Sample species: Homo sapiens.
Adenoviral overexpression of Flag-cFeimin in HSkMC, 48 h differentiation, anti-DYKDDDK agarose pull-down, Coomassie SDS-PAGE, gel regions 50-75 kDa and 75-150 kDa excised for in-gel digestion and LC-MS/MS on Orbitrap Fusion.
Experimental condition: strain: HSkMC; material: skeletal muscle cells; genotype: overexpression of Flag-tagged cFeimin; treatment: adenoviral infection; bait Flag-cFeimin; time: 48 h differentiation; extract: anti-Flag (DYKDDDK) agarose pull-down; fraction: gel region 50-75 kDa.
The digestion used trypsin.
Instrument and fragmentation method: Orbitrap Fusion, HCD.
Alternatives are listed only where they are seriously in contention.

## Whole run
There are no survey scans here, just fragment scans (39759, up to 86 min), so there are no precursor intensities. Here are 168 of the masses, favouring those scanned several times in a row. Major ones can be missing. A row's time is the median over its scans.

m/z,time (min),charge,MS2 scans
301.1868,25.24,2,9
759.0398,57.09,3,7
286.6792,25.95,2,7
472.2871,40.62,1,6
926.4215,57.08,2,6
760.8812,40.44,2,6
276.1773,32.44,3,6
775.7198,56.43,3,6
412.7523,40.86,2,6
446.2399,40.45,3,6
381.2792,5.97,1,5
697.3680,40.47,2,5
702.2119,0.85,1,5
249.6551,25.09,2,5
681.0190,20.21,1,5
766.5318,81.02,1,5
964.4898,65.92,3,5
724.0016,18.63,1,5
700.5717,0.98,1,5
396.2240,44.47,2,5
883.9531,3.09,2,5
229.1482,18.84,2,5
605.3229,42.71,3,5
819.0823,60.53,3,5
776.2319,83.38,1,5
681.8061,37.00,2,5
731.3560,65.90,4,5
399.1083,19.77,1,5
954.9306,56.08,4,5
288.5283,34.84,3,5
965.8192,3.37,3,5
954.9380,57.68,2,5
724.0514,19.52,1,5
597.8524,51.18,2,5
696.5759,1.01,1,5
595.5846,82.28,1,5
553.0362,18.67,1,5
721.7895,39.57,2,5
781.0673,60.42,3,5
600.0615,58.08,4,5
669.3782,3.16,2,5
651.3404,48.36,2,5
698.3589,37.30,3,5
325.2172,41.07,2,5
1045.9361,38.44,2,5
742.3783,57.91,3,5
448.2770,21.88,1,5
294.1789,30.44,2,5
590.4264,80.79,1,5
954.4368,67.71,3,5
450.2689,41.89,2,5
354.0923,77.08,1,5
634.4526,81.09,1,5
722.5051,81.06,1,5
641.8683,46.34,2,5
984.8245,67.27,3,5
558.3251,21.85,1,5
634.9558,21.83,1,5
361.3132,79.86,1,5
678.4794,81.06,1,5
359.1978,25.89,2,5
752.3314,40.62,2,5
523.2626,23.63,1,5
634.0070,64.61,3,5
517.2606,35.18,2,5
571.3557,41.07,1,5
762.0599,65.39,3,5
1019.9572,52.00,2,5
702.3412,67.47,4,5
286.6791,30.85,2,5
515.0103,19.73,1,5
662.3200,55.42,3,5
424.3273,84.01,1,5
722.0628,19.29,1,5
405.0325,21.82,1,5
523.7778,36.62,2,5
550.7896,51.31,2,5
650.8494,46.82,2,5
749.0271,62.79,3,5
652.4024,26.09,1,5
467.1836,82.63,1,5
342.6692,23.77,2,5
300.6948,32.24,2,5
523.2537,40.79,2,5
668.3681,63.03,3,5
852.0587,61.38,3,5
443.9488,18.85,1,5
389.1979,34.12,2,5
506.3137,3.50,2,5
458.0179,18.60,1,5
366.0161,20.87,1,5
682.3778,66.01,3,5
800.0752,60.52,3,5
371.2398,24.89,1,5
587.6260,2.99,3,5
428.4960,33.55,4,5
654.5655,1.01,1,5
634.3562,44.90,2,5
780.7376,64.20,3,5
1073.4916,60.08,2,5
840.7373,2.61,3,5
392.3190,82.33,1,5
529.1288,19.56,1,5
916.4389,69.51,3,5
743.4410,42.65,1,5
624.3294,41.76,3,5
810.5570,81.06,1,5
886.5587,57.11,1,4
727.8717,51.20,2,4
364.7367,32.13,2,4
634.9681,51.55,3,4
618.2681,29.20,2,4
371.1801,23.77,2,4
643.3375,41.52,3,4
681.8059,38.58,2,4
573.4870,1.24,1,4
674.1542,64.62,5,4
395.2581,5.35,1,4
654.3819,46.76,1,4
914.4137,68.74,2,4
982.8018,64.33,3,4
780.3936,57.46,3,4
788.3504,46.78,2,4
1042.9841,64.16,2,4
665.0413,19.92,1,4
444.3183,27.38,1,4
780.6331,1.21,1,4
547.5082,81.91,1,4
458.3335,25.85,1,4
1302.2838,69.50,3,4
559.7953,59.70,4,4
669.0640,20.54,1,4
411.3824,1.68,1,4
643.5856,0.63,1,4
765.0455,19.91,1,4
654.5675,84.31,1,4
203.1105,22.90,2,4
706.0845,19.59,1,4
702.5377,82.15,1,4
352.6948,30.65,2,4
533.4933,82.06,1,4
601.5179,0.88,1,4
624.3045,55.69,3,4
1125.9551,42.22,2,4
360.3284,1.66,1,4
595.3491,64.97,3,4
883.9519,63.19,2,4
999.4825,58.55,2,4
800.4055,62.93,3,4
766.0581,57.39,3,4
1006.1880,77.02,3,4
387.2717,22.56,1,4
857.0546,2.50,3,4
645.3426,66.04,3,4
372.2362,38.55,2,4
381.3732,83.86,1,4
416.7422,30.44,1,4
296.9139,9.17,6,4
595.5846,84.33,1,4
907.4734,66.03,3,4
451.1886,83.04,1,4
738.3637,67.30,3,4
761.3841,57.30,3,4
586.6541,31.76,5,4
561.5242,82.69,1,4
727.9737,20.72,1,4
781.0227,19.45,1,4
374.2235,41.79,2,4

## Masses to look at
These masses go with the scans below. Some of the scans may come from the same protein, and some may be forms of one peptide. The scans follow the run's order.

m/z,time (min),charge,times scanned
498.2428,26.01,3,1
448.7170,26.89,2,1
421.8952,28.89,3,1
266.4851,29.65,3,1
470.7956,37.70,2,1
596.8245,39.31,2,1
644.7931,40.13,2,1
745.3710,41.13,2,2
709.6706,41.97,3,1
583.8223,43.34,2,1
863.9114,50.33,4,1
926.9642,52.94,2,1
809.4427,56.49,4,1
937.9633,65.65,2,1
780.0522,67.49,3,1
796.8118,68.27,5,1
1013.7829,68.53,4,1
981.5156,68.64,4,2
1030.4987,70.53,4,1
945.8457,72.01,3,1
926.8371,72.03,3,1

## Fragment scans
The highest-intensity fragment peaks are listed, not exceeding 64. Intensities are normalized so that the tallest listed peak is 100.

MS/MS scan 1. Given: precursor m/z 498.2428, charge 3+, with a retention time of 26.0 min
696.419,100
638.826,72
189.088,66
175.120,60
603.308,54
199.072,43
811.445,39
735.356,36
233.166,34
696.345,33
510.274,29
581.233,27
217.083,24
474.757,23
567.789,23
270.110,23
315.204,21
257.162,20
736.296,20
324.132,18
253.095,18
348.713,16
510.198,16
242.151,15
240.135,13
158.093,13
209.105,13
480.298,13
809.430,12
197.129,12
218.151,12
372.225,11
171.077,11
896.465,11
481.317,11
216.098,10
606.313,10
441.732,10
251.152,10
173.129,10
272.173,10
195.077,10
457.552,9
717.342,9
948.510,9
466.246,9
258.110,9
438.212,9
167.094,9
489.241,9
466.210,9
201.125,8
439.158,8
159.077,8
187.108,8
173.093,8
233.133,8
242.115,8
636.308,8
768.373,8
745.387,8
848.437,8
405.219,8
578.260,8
Proposed peptides:
1. DTAADAHDPARPGAK, 99%
From: Alpha-2-macroglobulin (A2M, Q7SIH1, Bos taurus), a common contaminant
Fragment annotation: 218.15 is y2; 372.23 is y4; 696.42 is y7; 348.71 is y7(2+); 811.45 is y8; 948.51 is y9; 474.76 is y9(2+); 510.27 is y10(2+); 567.79 is y11(2+); 603.31 is y12(2+); 638.83 is y13(2+); 217.08 is b2; 201.13 is y2-17; 257.16 is y3-18; 466.25 is y9-17(2+); 199.07 is b2-18; 270.11 is b3-18; 189.09 is a2; 173.09 is int(TA); 209.11 is int(AH); 253.10 is int(HD); 258.11 is int(AAD); 324.13 is int(DAH); 439.16 is int(DAHD)

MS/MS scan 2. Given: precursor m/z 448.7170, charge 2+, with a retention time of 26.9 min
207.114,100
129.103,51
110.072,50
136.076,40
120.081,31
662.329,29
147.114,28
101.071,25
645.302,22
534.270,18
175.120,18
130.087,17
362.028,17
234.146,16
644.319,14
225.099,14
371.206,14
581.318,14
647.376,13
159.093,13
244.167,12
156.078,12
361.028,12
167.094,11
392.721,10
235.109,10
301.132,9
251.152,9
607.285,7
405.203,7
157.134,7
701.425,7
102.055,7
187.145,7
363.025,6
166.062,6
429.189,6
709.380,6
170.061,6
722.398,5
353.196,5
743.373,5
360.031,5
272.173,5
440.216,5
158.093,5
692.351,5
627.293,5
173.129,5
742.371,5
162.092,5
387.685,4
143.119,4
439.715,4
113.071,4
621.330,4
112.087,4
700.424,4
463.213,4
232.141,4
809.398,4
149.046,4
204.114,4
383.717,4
Proposed peptides: unidentified

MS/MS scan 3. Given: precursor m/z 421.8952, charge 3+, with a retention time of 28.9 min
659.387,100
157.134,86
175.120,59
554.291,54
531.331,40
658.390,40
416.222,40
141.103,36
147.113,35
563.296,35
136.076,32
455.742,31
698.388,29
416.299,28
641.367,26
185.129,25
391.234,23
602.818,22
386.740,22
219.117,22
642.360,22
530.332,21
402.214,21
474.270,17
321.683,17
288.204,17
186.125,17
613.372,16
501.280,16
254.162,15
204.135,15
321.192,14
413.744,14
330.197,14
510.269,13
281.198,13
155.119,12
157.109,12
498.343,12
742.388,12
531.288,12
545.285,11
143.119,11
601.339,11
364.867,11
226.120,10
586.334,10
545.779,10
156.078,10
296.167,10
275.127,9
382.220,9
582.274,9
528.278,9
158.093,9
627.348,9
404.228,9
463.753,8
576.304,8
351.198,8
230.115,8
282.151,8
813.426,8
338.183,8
Proposed peptides:
1. RPQYRPQYR, 99%
From: Y-box-binding protein 3 (YBX3, P16989)
Fragment annotation: 175.12 is y1; 338.18 is y2; 563.30 is y4; 282.15 is y4(2+); 554.29 is y8(2+); 254.16 is b2; 382.22 is b3; 545.29 is b4; 351.20 is b5(2+); 463.75 is b7(2+); 157.11 is y1-18; 158.09 is y1-17; 545.78 is y8-17(2+); 416.22 is precursor-17(3+); 136.08 is Y immonium

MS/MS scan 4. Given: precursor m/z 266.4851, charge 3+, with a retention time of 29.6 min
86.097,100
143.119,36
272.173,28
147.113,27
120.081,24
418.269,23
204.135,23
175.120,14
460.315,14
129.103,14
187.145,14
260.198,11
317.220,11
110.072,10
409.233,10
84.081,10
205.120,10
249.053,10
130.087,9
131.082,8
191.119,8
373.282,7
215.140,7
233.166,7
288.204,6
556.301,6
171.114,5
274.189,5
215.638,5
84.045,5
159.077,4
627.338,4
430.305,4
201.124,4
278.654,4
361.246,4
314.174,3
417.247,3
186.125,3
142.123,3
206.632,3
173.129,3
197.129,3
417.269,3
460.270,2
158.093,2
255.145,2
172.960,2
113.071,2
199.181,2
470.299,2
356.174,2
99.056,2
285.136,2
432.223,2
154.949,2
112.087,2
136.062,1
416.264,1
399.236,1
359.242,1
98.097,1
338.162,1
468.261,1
Proposed peptides:
1. AVAFHPR, 99%
From: Ribosome biogenesis protein BOP1 (BOP1, Q14137)
Fragment annotation: 175.12 is y1; 272.17 is y2; 409.23 is y3; 205.12 is y3(2+); 556.30 is y4; 278.65 is y4(2+); 627.34 is y5; 314.17 is y5(2+); 171.11 is b2; 158.09 is y1-17; 255.15 is y2-17; 143.12 is a2; 356.17 is int(AFH); 110.07 is H immonium; 112.09 is R-17 immonium; 120.08 is F immonium

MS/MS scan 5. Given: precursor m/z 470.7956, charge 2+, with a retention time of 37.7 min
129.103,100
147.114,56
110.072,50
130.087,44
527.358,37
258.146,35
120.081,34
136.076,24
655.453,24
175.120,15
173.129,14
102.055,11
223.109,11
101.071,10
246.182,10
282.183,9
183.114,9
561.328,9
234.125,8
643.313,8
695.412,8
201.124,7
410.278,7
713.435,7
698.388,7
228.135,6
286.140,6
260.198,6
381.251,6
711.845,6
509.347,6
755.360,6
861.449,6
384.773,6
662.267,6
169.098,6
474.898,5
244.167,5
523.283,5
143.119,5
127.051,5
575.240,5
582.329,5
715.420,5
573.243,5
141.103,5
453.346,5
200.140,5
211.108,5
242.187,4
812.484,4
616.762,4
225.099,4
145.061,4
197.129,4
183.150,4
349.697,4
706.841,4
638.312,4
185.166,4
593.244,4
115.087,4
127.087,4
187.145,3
Proposed peptides:
1. (+57.02)-DLKPAIVK, 60%
2. D(+57.02)LKPAIVK, 30%
From: Alpha-2-macroglobulin (A2M, Q7SIH1, Bos taurus) (or a close relative), a common contaminant
Fragment annotation, taking the likeliest candidate: 147.11 is y1; 246.18 is y2; 527.36 is y5; 655.45 is y6; 384.77 is y7(2+); 286.14 is b2; 582.33 is b5; 695.41 is b6; 129.10 is y1-18; 130.09 is y1-17; 145.06 is a1; 258.15 is a2; 282.18 is int(PAI); 381.25 is int(PAIV); 410.28 is int(LKPA)

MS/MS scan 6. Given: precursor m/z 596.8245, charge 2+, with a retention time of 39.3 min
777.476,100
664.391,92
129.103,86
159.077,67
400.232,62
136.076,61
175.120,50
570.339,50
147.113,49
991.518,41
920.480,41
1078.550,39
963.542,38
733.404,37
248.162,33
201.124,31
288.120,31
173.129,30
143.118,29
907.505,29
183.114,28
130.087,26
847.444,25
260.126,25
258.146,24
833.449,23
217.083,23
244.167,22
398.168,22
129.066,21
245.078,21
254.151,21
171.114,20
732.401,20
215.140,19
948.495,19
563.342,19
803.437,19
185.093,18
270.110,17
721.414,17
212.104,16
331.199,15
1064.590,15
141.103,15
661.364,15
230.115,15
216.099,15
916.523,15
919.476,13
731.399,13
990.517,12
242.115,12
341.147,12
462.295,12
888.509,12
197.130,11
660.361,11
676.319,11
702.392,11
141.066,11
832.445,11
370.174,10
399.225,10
Proposed peptides:
1. GATE(+57.02)ITTTITK, 90%
From: Alpha-2-macroglobulin (A2M, Q7SIH1, Bos taurus), a common contaminant
Fragment annotation: 147.11 is y1; 248.16 is y2; 462.30 is y4; 563.34 is y5; 664.39 is y6; 777.48 is y7; 963.54 is y8; 1064.59 is y9; 129.07 is b2; 230.12 is b3; 129.10 is y1-18; 130.09 is y1-17; 212.10 is b3-18; 398.17 is b4-18

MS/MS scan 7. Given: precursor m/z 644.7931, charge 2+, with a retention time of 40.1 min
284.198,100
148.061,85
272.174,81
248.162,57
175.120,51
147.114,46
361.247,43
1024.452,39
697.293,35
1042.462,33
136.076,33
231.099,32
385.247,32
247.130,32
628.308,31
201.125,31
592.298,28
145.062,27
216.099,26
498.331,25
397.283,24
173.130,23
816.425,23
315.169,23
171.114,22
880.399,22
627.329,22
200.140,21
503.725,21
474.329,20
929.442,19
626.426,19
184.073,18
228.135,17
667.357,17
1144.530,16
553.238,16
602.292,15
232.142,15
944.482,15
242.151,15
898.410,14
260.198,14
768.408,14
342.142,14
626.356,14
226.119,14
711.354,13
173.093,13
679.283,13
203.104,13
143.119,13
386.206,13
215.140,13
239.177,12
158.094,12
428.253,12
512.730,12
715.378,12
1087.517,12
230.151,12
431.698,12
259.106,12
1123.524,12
Proposed peptides:
1. GSGGTAEHPFTVE, 99%
From: Alpha-2-macroglobulin (A2M, Q7SIH1, Bos taurus), a common contaminant
Fragment annotation: 148.06 is y1; 247.13 is y2; 592.30 is y5; 929.44 is y8; 1087.52 is y10; 1144.53 is y11; 145.06 is b2; 259.11 is b4; 697.29 is b8; 1042.46 is b11; 711.35 is y6-18; 184.07 is b3-18; 342.14 is b5-18; 679.28 is b8-18; 1024.45 is b11-18; 512.73 is b11-18(2+); 1123.52 is b12-18; 216.10 is int(GGT)

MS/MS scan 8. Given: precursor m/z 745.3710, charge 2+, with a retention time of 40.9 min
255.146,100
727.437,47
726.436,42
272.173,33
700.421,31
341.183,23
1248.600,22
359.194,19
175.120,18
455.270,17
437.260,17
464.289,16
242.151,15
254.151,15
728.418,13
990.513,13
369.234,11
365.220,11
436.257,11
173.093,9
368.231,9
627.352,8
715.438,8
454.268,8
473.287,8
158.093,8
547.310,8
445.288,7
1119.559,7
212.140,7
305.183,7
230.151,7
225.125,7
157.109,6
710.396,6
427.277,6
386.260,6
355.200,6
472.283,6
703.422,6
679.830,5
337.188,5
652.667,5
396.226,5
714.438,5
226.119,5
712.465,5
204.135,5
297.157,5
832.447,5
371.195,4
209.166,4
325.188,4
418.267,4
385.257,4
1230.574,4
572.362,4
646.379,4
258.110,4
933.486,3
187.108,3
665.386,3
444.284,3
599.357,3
Proposed peptides:
1. IQEEGTE(+57.02)VELTGK, 75%
From: Alpha-2-macroglobulin (A2M, Q7SIH1, Bos taurus), a common contaminant, if the peptide is right
Fragment annotation: 204.14 is y2; 305.18 is y3; 418.27 is y4; 547.31 is y5; 646.38 is y6; 832.45 is y7; 933.49 is y8; 990.51 is y9; 1119.56 is y10; 1248.60 is y11; 242.15 is b2; 371.20 is b3; 187.11 is y2-17; 679.83 is y12-18(2+); 225.13 is b2-17

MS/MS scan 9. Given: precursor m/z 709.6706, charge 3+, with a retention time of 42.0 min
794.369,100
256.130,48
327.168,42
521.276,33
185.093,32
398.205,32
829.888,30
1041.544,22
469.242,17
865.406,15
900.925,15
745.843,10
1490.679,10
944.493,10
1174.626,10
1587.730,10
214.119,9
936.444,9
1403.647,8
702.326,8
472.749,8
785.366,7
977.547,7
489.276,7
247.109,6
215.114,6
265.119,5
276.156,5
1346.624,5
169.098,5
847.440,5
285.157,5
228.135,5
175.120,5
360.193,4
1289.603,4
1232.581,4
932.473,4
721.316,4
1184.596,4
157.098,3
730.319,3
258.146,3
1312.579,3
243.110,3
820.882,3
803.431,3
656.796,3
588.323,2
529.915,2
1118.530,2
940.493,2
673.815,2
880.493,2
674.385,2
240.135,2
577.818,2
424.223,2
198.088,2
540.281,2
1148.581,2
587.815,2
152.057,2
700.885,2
Proposed peptides:
1. (+42.01)-AAAAAAAPSGGGGGGEEERLEEK, 99%
From: Isoform B of Methyl-CpG-binding protein 2 (MECP2, P51608-2)
Fragment annotation: 276.16 is y2; 674.39 is y5; 803.43 is y6; 932.47 is y7; 1118.53 is y9; 1232.58 is y11; 1289.60 is y12; 1346.62 is y13; 673.82 is y13(2+); 1403.65 is y14; 702.33 is y14(2+); 1490.68 is y15; 745.84 is y15(2+); 1587.73 is y16; 794.37 is y16(2+); 829.89 is y17(2+); 865.41 is y18(2+); 900.93 is y19(2+); 936.44 is y20(2+); 185.09 is b2; 256.13 is b3; 327.17 is b4; 398.21 is b5; 469.24 is b6; 540.28 is b7; 258.15 is y2-18; 785.37 is y16-18(2+); 820.88 is y17-18(2+); 157.10 is a2; 228.14 is a3; 169.10 is int(AP); 214.12 is int(AAA); 240.14 is int(AAP); 285.16 is int(AAAA)

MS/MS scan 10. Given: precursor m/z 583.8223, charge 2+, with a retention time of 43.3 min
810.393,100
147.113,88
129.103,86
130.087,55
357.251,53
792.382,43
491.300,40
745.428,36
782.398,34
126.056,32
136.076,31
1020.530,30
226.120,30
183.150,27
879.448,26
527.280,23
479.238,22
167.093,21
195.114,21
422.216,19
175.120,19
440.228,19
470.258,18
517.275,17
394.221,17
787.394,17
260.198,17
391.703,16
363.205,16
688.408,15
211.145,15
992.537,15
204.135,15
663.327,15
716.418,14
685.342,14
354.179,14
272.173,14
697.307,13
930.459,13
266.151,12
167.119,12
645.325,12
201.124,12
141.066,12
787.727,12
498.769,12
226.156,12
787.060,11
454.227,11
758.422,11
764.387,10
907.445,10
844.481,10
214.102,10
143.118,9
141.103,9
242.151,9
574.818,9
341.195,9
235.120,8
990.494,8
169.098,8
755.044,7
Proposed peptides:
1. LGGH(+57.02)GPSFPLK, 90%
From: X-ray repair cross-complementing protein 5 (XRCC5, P13010)
Fragment annotation: 147.11 is y1; 260.20 is y2; 357.25 is y3; 688.41 is y6; 745.43 is y7; 470.26 is y8(2+); 498.77 is y9(2+); 527.28 is y10(2+); 422.22 is b4; 479.24 is b5; 663.33 is b7; 810.39 is b8; 907.45 is b9; 454.23 is b9(2+); 1020.53 is b10; 129.10 is y1-18; 130.09 is y1-17; 792.38 is b8-18; 143.12 is a2; 394.22 is a4; 782.40 is a8; 879.45 is a9; 992.54 is a10; 574.82 is precursor-18(2+); 183.15 is int(PL-28); 211.15 is int(PL)

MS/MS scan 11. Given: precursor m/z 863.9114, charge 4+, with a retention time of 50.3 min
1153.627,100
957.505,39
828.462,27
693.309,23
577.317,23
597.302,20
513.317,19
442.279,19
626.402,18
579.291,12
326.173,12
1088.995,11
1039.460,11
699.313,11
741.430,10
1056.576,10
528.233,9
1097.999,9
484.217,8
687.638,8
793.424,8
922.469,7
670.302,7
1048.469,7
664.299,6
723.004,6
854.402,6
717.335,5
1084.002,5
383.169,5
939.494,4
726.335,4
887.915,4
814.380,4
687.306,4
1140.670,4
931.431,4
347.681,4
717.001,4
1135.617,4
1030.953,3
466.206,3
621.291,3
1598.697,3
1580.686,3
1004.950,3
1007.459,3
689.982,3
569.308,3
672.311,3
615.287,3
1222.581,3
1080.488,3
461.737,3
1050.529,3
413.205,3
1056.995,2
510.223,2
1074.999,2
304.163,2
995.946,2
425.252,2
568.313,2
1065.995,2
Proposed peptides: no peptide assigned

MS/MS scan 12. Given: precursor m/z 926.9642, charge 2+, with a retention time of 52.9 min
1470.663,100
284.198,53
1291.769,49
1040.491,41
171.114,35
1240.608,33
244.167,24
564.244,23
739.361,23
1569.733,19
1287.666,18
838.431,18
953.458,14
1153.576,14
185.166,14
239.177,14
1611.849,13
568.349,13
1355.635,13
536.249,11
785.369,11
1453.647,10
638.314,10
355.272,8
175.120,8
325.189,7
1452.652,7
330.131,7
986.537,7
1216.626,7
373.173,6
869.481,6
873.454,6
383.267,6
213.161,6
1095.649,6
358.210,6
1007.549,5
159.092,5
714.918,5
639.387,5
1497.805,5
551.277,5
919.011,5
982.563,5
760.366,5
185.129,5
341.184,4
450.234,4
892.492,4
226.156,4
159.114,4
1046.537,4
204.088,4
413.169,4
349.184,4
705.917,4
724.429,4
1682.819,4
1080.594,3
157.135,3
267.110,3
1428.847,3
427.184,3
Proposed peptides:
1. VALVN(+0.98)DSLSDVTSTTSSR, 99%
From: Zinc finger CCCH-type antiviral protein 1 (ZC3HAV1, Q7Z2W4)
Fragment annotation: 175.12 is y1; 349.18 is y3; 450.23 is y4; 551.28 is y5; 638.31 is y6; 739.36 is y7; 838.43 is y8; 953.46 is y9; 1040.49 is y10; 1153.58 is y11; 1240.61 is y12; 1355.64 is y13; 1470.66 is y14; 1569.73 is y15; 785.37 is y15(2+); 1682.82 is y16; 171.11 is b2; 284.20 is b3; 383.27 is b4; 1452.65 is y14-18; 1453.65 is y14-17; 355.27 is a4; 157.14 is int(AL-28); 185.13 is int(AL); 185.17 is int(LV-28); 213.16 is int(LV); 330.13 is int(VN(+0.98)D)

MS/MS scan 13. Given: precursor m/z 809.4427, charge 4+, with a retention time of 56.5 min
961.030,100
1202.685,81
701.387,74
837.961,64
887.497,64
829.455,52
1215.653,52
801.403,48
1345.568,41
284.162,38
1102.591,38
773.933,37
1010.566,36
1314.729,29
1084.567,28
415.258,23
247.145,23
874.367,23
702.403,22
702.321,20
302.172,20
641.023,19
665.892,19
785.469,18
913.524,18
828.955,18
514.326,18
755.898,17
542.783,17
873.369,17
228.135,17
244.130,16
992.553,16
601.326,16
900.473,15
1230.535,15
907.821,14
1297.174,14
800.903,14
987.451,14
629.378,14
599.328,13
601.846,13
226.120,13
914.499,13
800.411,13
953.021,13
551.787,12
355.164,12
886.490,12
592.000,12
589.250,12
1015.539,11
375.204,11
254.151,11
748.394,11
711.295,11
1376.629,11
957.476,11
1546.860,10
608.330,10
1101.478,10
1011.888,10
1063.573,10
Proposed peptides:
1. TTVLVKN(+0.98)EESLVFVQTDKPIYKPEQTVK, 95%
From: Alpha-2-macroglobulin (A2M, Q7SIH1, Bos taurus), a common contaminant
Fragment annotation: 701.39 is y6; 992.55 is y8; 1202.69 is y10; 601.85 is y10(2+); 665.89 is y11(2+); 1546.86 is y13; 773.93 is y13(2+); 837.96 is y14(2+); 887.50 is y15(2+); 592.00 is y15(3+); 961.03 is y16(2+); 641.02 is y16(3+); 1010.57 is y17(2+); 1297.17 is y22(2+); 907.82 is y23(3+); 302.17 is b3; 415.26 is b4; 514.33 is b5; 886.49 is b8; 1015.54 is b9; 551.79 is b10(2+); 1215.65 is b11; 608.33 is b11(2+); 1314.73 is b12; 828.96 is y14-18(2+); 829.46 is y14-17(2+); 284.16 is b3-18; 1084.57 is b10-18; 542.78 is b10-18(2+); 599.33 is b11-18(2+); 228.14 is int(VQ); 244.13 is int(KN(+0.98)); 247.15 is int(VF); 355.16 is int(PEQ); 375.20 is int(FVQ)

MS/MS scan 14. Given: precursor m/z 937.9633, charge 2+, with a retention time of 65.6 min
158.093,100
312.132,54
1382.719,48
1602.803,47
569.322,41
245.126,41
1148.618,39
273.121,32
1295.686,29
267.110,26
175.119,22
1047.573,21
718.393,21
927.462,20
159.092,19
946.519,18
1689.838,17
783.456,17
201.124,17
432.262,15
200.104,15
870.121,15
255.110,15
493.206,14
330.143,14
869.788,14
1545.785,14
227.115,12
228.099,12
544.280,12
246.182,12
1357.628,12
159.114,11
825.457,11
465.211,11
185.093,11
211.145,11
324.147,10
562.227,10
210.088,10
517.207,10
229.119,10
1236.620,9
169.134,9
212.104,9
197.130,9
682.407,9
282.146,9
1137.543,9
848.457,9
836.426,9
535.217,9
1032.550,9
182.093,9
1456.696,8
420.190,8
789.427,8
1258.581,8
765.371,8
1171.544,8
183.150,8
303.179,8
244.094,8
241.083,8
Proposed peptides: no confident match

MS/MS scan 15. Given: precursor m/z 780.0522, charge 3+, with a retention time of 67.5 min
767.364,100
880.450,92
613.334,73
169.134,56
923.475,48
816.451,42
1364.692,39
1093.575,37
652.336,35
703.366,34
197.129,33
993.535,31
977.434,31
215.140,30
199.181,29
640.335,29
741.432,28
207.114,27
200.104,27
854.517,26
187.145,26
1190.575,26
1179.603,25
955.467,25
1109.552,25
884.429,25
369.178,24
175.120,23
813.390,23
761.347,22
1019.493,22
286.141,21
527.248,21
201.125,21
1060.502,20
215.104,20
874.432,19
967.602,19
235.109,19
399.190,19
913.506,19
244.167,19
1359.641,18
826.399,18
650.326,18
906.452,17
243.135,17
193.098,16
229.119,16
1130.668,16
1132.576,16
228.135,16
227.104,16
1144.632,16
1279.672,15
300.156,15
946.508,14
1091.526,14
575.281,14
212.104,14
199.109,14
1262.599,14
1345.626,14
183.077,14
Proposed peptides:
1. YAPTEAQLN(+0.98)AVDALIDSM(+15.99)SLAK, 85%
From: X-ray repair cross-complementing protein 5 (XRCC5, P13010)
Fragment annotation: 652.34 is y6; 767.36 is y7; 880.45 is y8; 993.54 is y9; 1179.60 is y11; 235.11 is b2; 761.35 is b7; 874.43 is b8; 1060.50 is b10; 1345.63 is b13; 201.13 is y2-17; 703.37 is y7-64; 816.45 is y8-64; 207.11 is a2; 286.14 is int(N(+0.98)AV); 300.16 is int(LN(+0.98)A); 399.19 is int(APTE); 527.25 is int(PTEAQ); 640.34 is int(PTEAQL)

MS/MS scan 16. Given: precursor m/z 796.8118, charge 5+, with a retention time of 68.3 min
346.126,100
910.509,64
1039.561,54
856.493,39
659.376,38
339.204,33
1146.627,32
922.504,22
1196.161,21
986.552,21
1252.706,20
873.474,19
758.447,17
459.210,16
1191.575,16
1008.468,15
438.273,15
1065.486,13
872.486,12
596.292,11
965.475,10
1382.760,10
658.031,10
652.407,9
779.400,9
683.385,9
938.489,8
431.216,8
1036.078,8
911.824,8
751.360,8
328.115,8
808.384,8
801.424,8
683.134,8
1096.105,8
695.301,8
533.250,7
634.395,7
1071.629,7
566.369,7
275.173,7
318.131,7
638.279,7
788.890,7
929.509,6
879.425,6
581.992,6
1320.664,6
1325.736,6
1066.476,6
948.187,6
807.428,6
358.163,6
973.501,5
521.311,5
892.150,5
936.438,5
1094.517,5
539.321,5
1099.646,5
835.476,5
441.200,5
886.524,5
Proposed peptides: no reliable match

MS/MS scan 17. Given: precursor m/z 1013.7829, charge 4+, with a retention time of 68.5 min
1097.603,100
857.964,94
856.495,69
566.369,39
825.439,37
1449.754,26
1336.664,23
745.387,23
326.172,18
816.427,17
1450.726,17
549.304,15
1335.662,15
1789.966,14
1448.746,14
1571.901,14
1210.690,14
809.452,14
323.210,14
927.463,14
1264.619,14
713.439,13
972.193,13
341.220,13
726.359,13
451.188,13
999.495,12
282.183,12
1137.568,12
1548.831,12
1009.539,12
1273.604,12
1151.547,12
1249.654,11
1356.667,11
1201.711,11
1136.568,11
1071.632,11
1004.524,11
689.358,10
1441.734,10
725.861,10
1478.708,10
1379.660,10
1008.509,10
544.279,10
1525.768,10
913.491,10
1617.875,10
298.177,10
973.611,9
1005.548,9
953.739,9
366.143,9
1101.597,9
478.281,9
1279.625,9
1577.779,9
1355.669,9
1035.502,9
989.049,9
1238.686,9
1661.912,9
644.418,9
Proposed peptides:
1. KLHEEEIQELQAQIQEQHVQIDVDVSKPDLTAALR as its M+1 isotope, 65%
2. KLHEEEIQELQAQ(+0.98)IQEQHVQIDVDVSKPDLTAALR, 15%
3. KLHEEEIQELQAQIQ(+0.98)EQHVQIDVDVSKPDLTAALR, 5%
From: Vimentin (VIM, P08670)
Fragment annotation, taking the likeliest candidate: 644.42 is y6; 856.50 is y8; 1071.63 is y10; 989.05 is y18(2+); 1136.57 is b9; 1249.65 is b10; 689.36 is b11(2+); 1448.75 is b12; 1525.77 is b26-17(2+); 1137.57 is b9 iso1; 1449.75 is b12 iso1

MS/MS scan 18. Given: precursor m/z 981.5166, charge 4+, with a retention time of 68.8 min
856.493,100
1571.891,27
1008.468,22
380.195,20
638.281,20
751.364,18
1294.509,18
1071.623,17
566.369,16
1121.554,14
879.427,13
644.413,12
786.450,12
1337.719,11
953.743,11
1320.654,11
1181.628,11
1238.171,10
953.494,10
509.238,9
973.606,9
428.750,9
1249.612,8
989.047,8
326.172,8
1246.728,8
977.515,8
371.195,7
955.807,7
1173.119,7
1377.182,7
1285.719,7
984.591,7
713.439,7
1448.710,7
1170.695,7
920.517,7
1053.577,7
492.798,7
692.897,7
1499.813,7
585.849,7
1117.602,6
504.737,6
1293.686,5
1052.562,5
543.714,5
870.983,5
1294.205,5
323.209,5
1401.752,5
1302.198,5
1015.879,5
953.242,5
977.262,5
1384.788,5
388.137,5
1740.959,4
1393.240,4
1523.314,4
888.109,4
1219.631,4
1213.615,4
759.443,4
Proposed peptides:
1. LHEEEIQELQAQIQEQHVQIDVDVSKPDLTAALR, 90%
From: Vimentin (VIM, P08670)
Fragment annotation: 644.41 is y6; 759.44 is y7; 856.49 is y8; 428.75 is y8(2+); 984.59 is y9; 492.80 is y9(2+); 1071.62 is y10; 1170.70 is y11; 585.85 is y11(2+); 1285.72 is y12; 1384.79 is y13; 692.90 is y13(2+); 1499.81 is y14; 1740.96 is y16; 870.98 is y16(2+); 920.52 is y17(2+); 989.05 is y18(2+); 1117.60 is y20(2+); 1181.63 is y21(2+); 1238.17 is y22(2+); 1302.20 is y23(2+); 1337.72 is y24(2+); 1401.75 is y25(2+); 953.24 is y33(4+); 380.20 is b3; 509.24 is b4; 638.28 is b5; 751.36 is b6; 879.43 is b7; 1008.47 is b8; 504.74 is b8(2+); 1121.55 is b9; 1249.61 is b10; 1320.65 is b11; 1448.71 is b12; 1377.18 is b23(2+); 1173.12 is y21-17(2+); 1293.69 is y23-17(2+); 1393.24 is y25-17(2+); 977.26 is precursor-17(4+); 326.17 is int(PDL); 371.20 is int(EIQ); 388.14 is int(EEE); 953.49 is y33(4+) iso1; 953.74 is y33(4+) iso2; 977.52 is precursor-17(4+) iso1

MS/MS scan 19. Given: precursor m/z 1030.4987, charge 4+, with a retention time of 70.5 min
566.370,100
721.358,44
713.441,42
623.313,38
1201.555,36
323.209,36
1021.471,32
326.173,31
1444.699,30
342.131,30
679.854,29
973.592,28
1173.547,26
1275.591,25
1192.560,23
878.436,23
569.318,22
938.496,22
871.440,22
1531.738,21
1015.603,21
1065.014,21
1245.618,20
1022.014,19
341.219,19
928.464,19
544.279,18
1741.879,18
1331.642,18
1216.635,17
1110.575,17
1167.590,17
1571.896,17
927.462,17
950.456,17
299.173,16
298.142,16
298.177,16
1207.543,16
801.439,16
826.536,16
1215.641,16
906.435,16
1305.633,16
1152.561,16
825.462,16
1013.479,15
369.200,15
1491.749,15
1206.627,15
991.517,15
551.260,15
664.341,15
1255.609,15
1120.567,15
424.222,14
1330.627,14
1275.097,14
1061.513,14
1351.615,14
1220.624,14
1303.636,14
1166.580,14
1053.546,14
Proposed peptides:
1. QVFAENKDEIALVLFGTDGTDNPLSGGDQYQNITVH(+57.02)R, 40%
From: X-ray repair cross-complementing protein 5 (XRCC5, P13010), if the peptide is right
Fragment annotation: 369.20 is y2; 569.32 is y4; 544.28 is y8(2+); 1215.64 is y9; 1444.70 is y12; 1531.74 is y13; 1741.88 is y15; 871.44 is y15(2+); 928.46 is y16(2+); 1065.01 is y19(2+); 1201.56 is y22(2+); 1275.10 is y23(2+); 1331.64 is y24(2+); 1061.51 is b9; 1245.62 is b11; 623.31 is b11(2+); 679.85 is b12(2+); 938.50 is b17(2+); 1192.56 is y22-18(2+); 298.18 is int(PLS); 1216.64 is y9 iso1; 1275.59 is y23(2+) iso1

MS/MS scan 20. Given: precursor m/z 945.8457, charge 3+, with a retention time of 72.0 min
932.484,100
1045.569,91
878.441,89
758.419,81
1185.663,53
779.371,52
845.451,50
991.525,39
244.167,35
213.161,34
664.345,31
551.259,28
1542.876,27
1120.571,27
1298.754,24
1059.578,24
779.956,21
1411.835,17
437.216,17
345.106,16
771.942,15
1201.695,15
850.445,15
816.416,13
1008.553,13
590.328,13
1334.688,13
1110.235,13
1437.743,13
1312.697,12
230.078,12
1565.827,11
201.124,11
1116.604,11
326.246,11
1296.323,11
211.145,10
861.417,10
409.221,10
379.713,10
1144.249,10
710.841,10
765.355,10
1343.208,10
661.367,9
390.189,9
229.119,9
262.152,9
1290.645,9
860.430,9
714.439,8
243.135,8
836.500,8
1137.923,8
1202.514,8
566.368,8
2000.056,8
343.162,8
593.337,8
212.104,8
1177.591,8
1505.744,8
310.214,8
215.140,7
Proposed peptides: not identified

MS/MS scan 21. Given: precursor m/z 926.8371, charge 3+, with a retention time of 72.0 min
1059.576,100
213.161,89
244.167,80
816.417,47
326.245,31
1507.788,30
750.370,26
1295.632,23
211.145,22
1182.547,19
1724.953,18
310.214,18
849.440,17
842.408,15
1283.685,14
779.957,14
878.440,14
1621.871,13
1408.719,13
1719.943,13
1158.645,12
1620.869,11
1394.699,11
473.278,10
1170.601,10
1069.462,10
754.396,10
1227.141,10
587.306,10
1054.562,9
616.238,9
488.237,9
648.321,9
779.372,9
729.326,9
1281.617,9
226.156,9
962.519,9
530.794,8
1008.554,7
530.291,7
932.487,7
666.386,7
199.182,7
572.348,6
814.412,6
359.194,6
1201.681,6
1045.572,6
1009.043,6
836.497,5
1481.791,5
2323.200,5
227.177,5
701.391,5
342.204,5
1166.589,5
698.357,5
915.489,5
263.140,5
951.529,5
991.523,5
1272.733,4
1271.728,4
Proposed peptides:
1. IVLLDESFHPLNELVPLVYVEDPK, 99%
From: Alpha-2-macroglobulin (A2M, Q7SIH1, Bos taurus), a common contaminant
Fragment annotation: 244.17 is y2; 359.19 is y3; 488.24 is y4; 587.31 is y5; 750.37 is y6; 849.44 is y7; 962.52 is y8; 1059.58 is y9; 530.29 is y9(2+); 1158.65 is y10; 1271.73 is y11; 1724.95 is y15; 1170.60 is y20(2+); 1227.14 is y21(2+); 1283.69 is y22(2+); 213.16 is b2; 326.25 is b3; 1054.56 is b9; 1507.79 is b13; 754.40 is b13(2+); 1620.87 is b14; 1719.94 is b15; 226.16 is y2-18; 199.18 is int(LL-28); 211.15 is int(PL); 227.18 is int(LL); 263.14 is int(VY); 310.21 is int(LVP); 342.20 is int(LLD); 473.28 is int(PLVY); 572.35 is int(PLVYV); 666.39 is int(PLNELV); 701.39 is int(PLVYVE); 530.79 is y9(2+) iso1; 1272.73 is y11 iso1; 1621.87 is b14 iso1

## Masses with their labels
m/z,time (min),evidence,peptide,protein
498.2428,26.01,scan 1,DTAADAHDPARPGAK,"A2M of Bos taurus, a contaminant"
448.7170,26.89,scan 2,no label,-
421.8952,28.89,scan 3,RPQYRPQYR,YBX3
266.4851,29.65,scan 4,AVAFHPR,BOP1
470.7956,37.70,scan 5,(+57.02)-DLKPAIVK (site uncertain),"A2M of Bos taurus (or a close relative), a contaminant"
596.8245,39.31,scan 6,GATE(+57.02)ITTTITK,"A2M of Bos taurus, a contaminant"
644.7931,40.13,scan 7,GSGGTAEHPFTVE,"A2M of Bos taurus, a contaminant"
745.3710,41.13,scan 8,IQEEGTE(+57.02)VELTGK (uncertain),"A2M of Bos taurus, a contaminant, if the peptide is right"
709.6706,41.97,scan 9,(+42.01)-AAAAAAAPSGGGGGGEEERLEEK,MECP2
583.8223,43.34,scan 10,LGGH(+57.02)GPSFPLK,XRCC5
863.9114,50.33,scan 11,no label,-
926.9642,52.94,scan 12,VALVN(+0.98)DSLSDVTSTTSSR,ZC3HAV1
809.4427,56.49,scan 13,TTVLVKN(+0.98)EESLVFVQTDKPIYKPEQTVK,"A2M of Bos taurus, a contaminant"
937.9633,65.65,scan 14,no label,-
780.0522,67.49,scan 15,YAPTEAQLN(+0.98)AVDALIDSM(+15.99)SLAK,XRCC5
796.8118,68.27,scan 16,no label,-
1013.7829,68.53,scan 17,KLHEEEIQELQAQIQEQHVQIDVDVSKPDLTAALR as its M+1 isotope (modification uncertain),VIM
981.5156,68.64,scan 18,LHEEEIQELQAQIQEQHVQIDVDVSKPDLTAALR,VIM
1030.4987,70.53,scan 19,QVFAENKDEIALVLFGTDGTDNPLSGGDQYQNITVH(+57.02)R (only a guess),"XRCC5, if the peptide is right"
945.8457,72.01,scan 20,no label,-
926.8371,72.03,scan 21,IVLLDESFHPLNELVPLVYVEDPK,"A2M of Bos taurus, a contaminant"

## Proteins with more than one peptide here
- Scans 1, 5, 6, 7, 13 and 21: 6 peptides of Alpha-2-macroglobulin (A2M, Q7SIH1, Bos taurus), a common contaminant. These scans cover residues 118-145, 148-171, 210-222, 339-349, 949-963 and 1477-1484 of its 1510 residues. 1 of the peptides could also come from a close relative. Scan 8 may belong here too.
- Scans 10 and 15: 2 peptides of X-ray repair cross-complementing protein 5 (XRCC5, P13010). These scans cover residues 185-195 and 444-465 of its 732 residues. Scan 19 may belong here too.
- Scans 17 and 18: 2 peptides of Vimentin (VIM, P08670). These scans cover residues 236-270 of its 466 residues.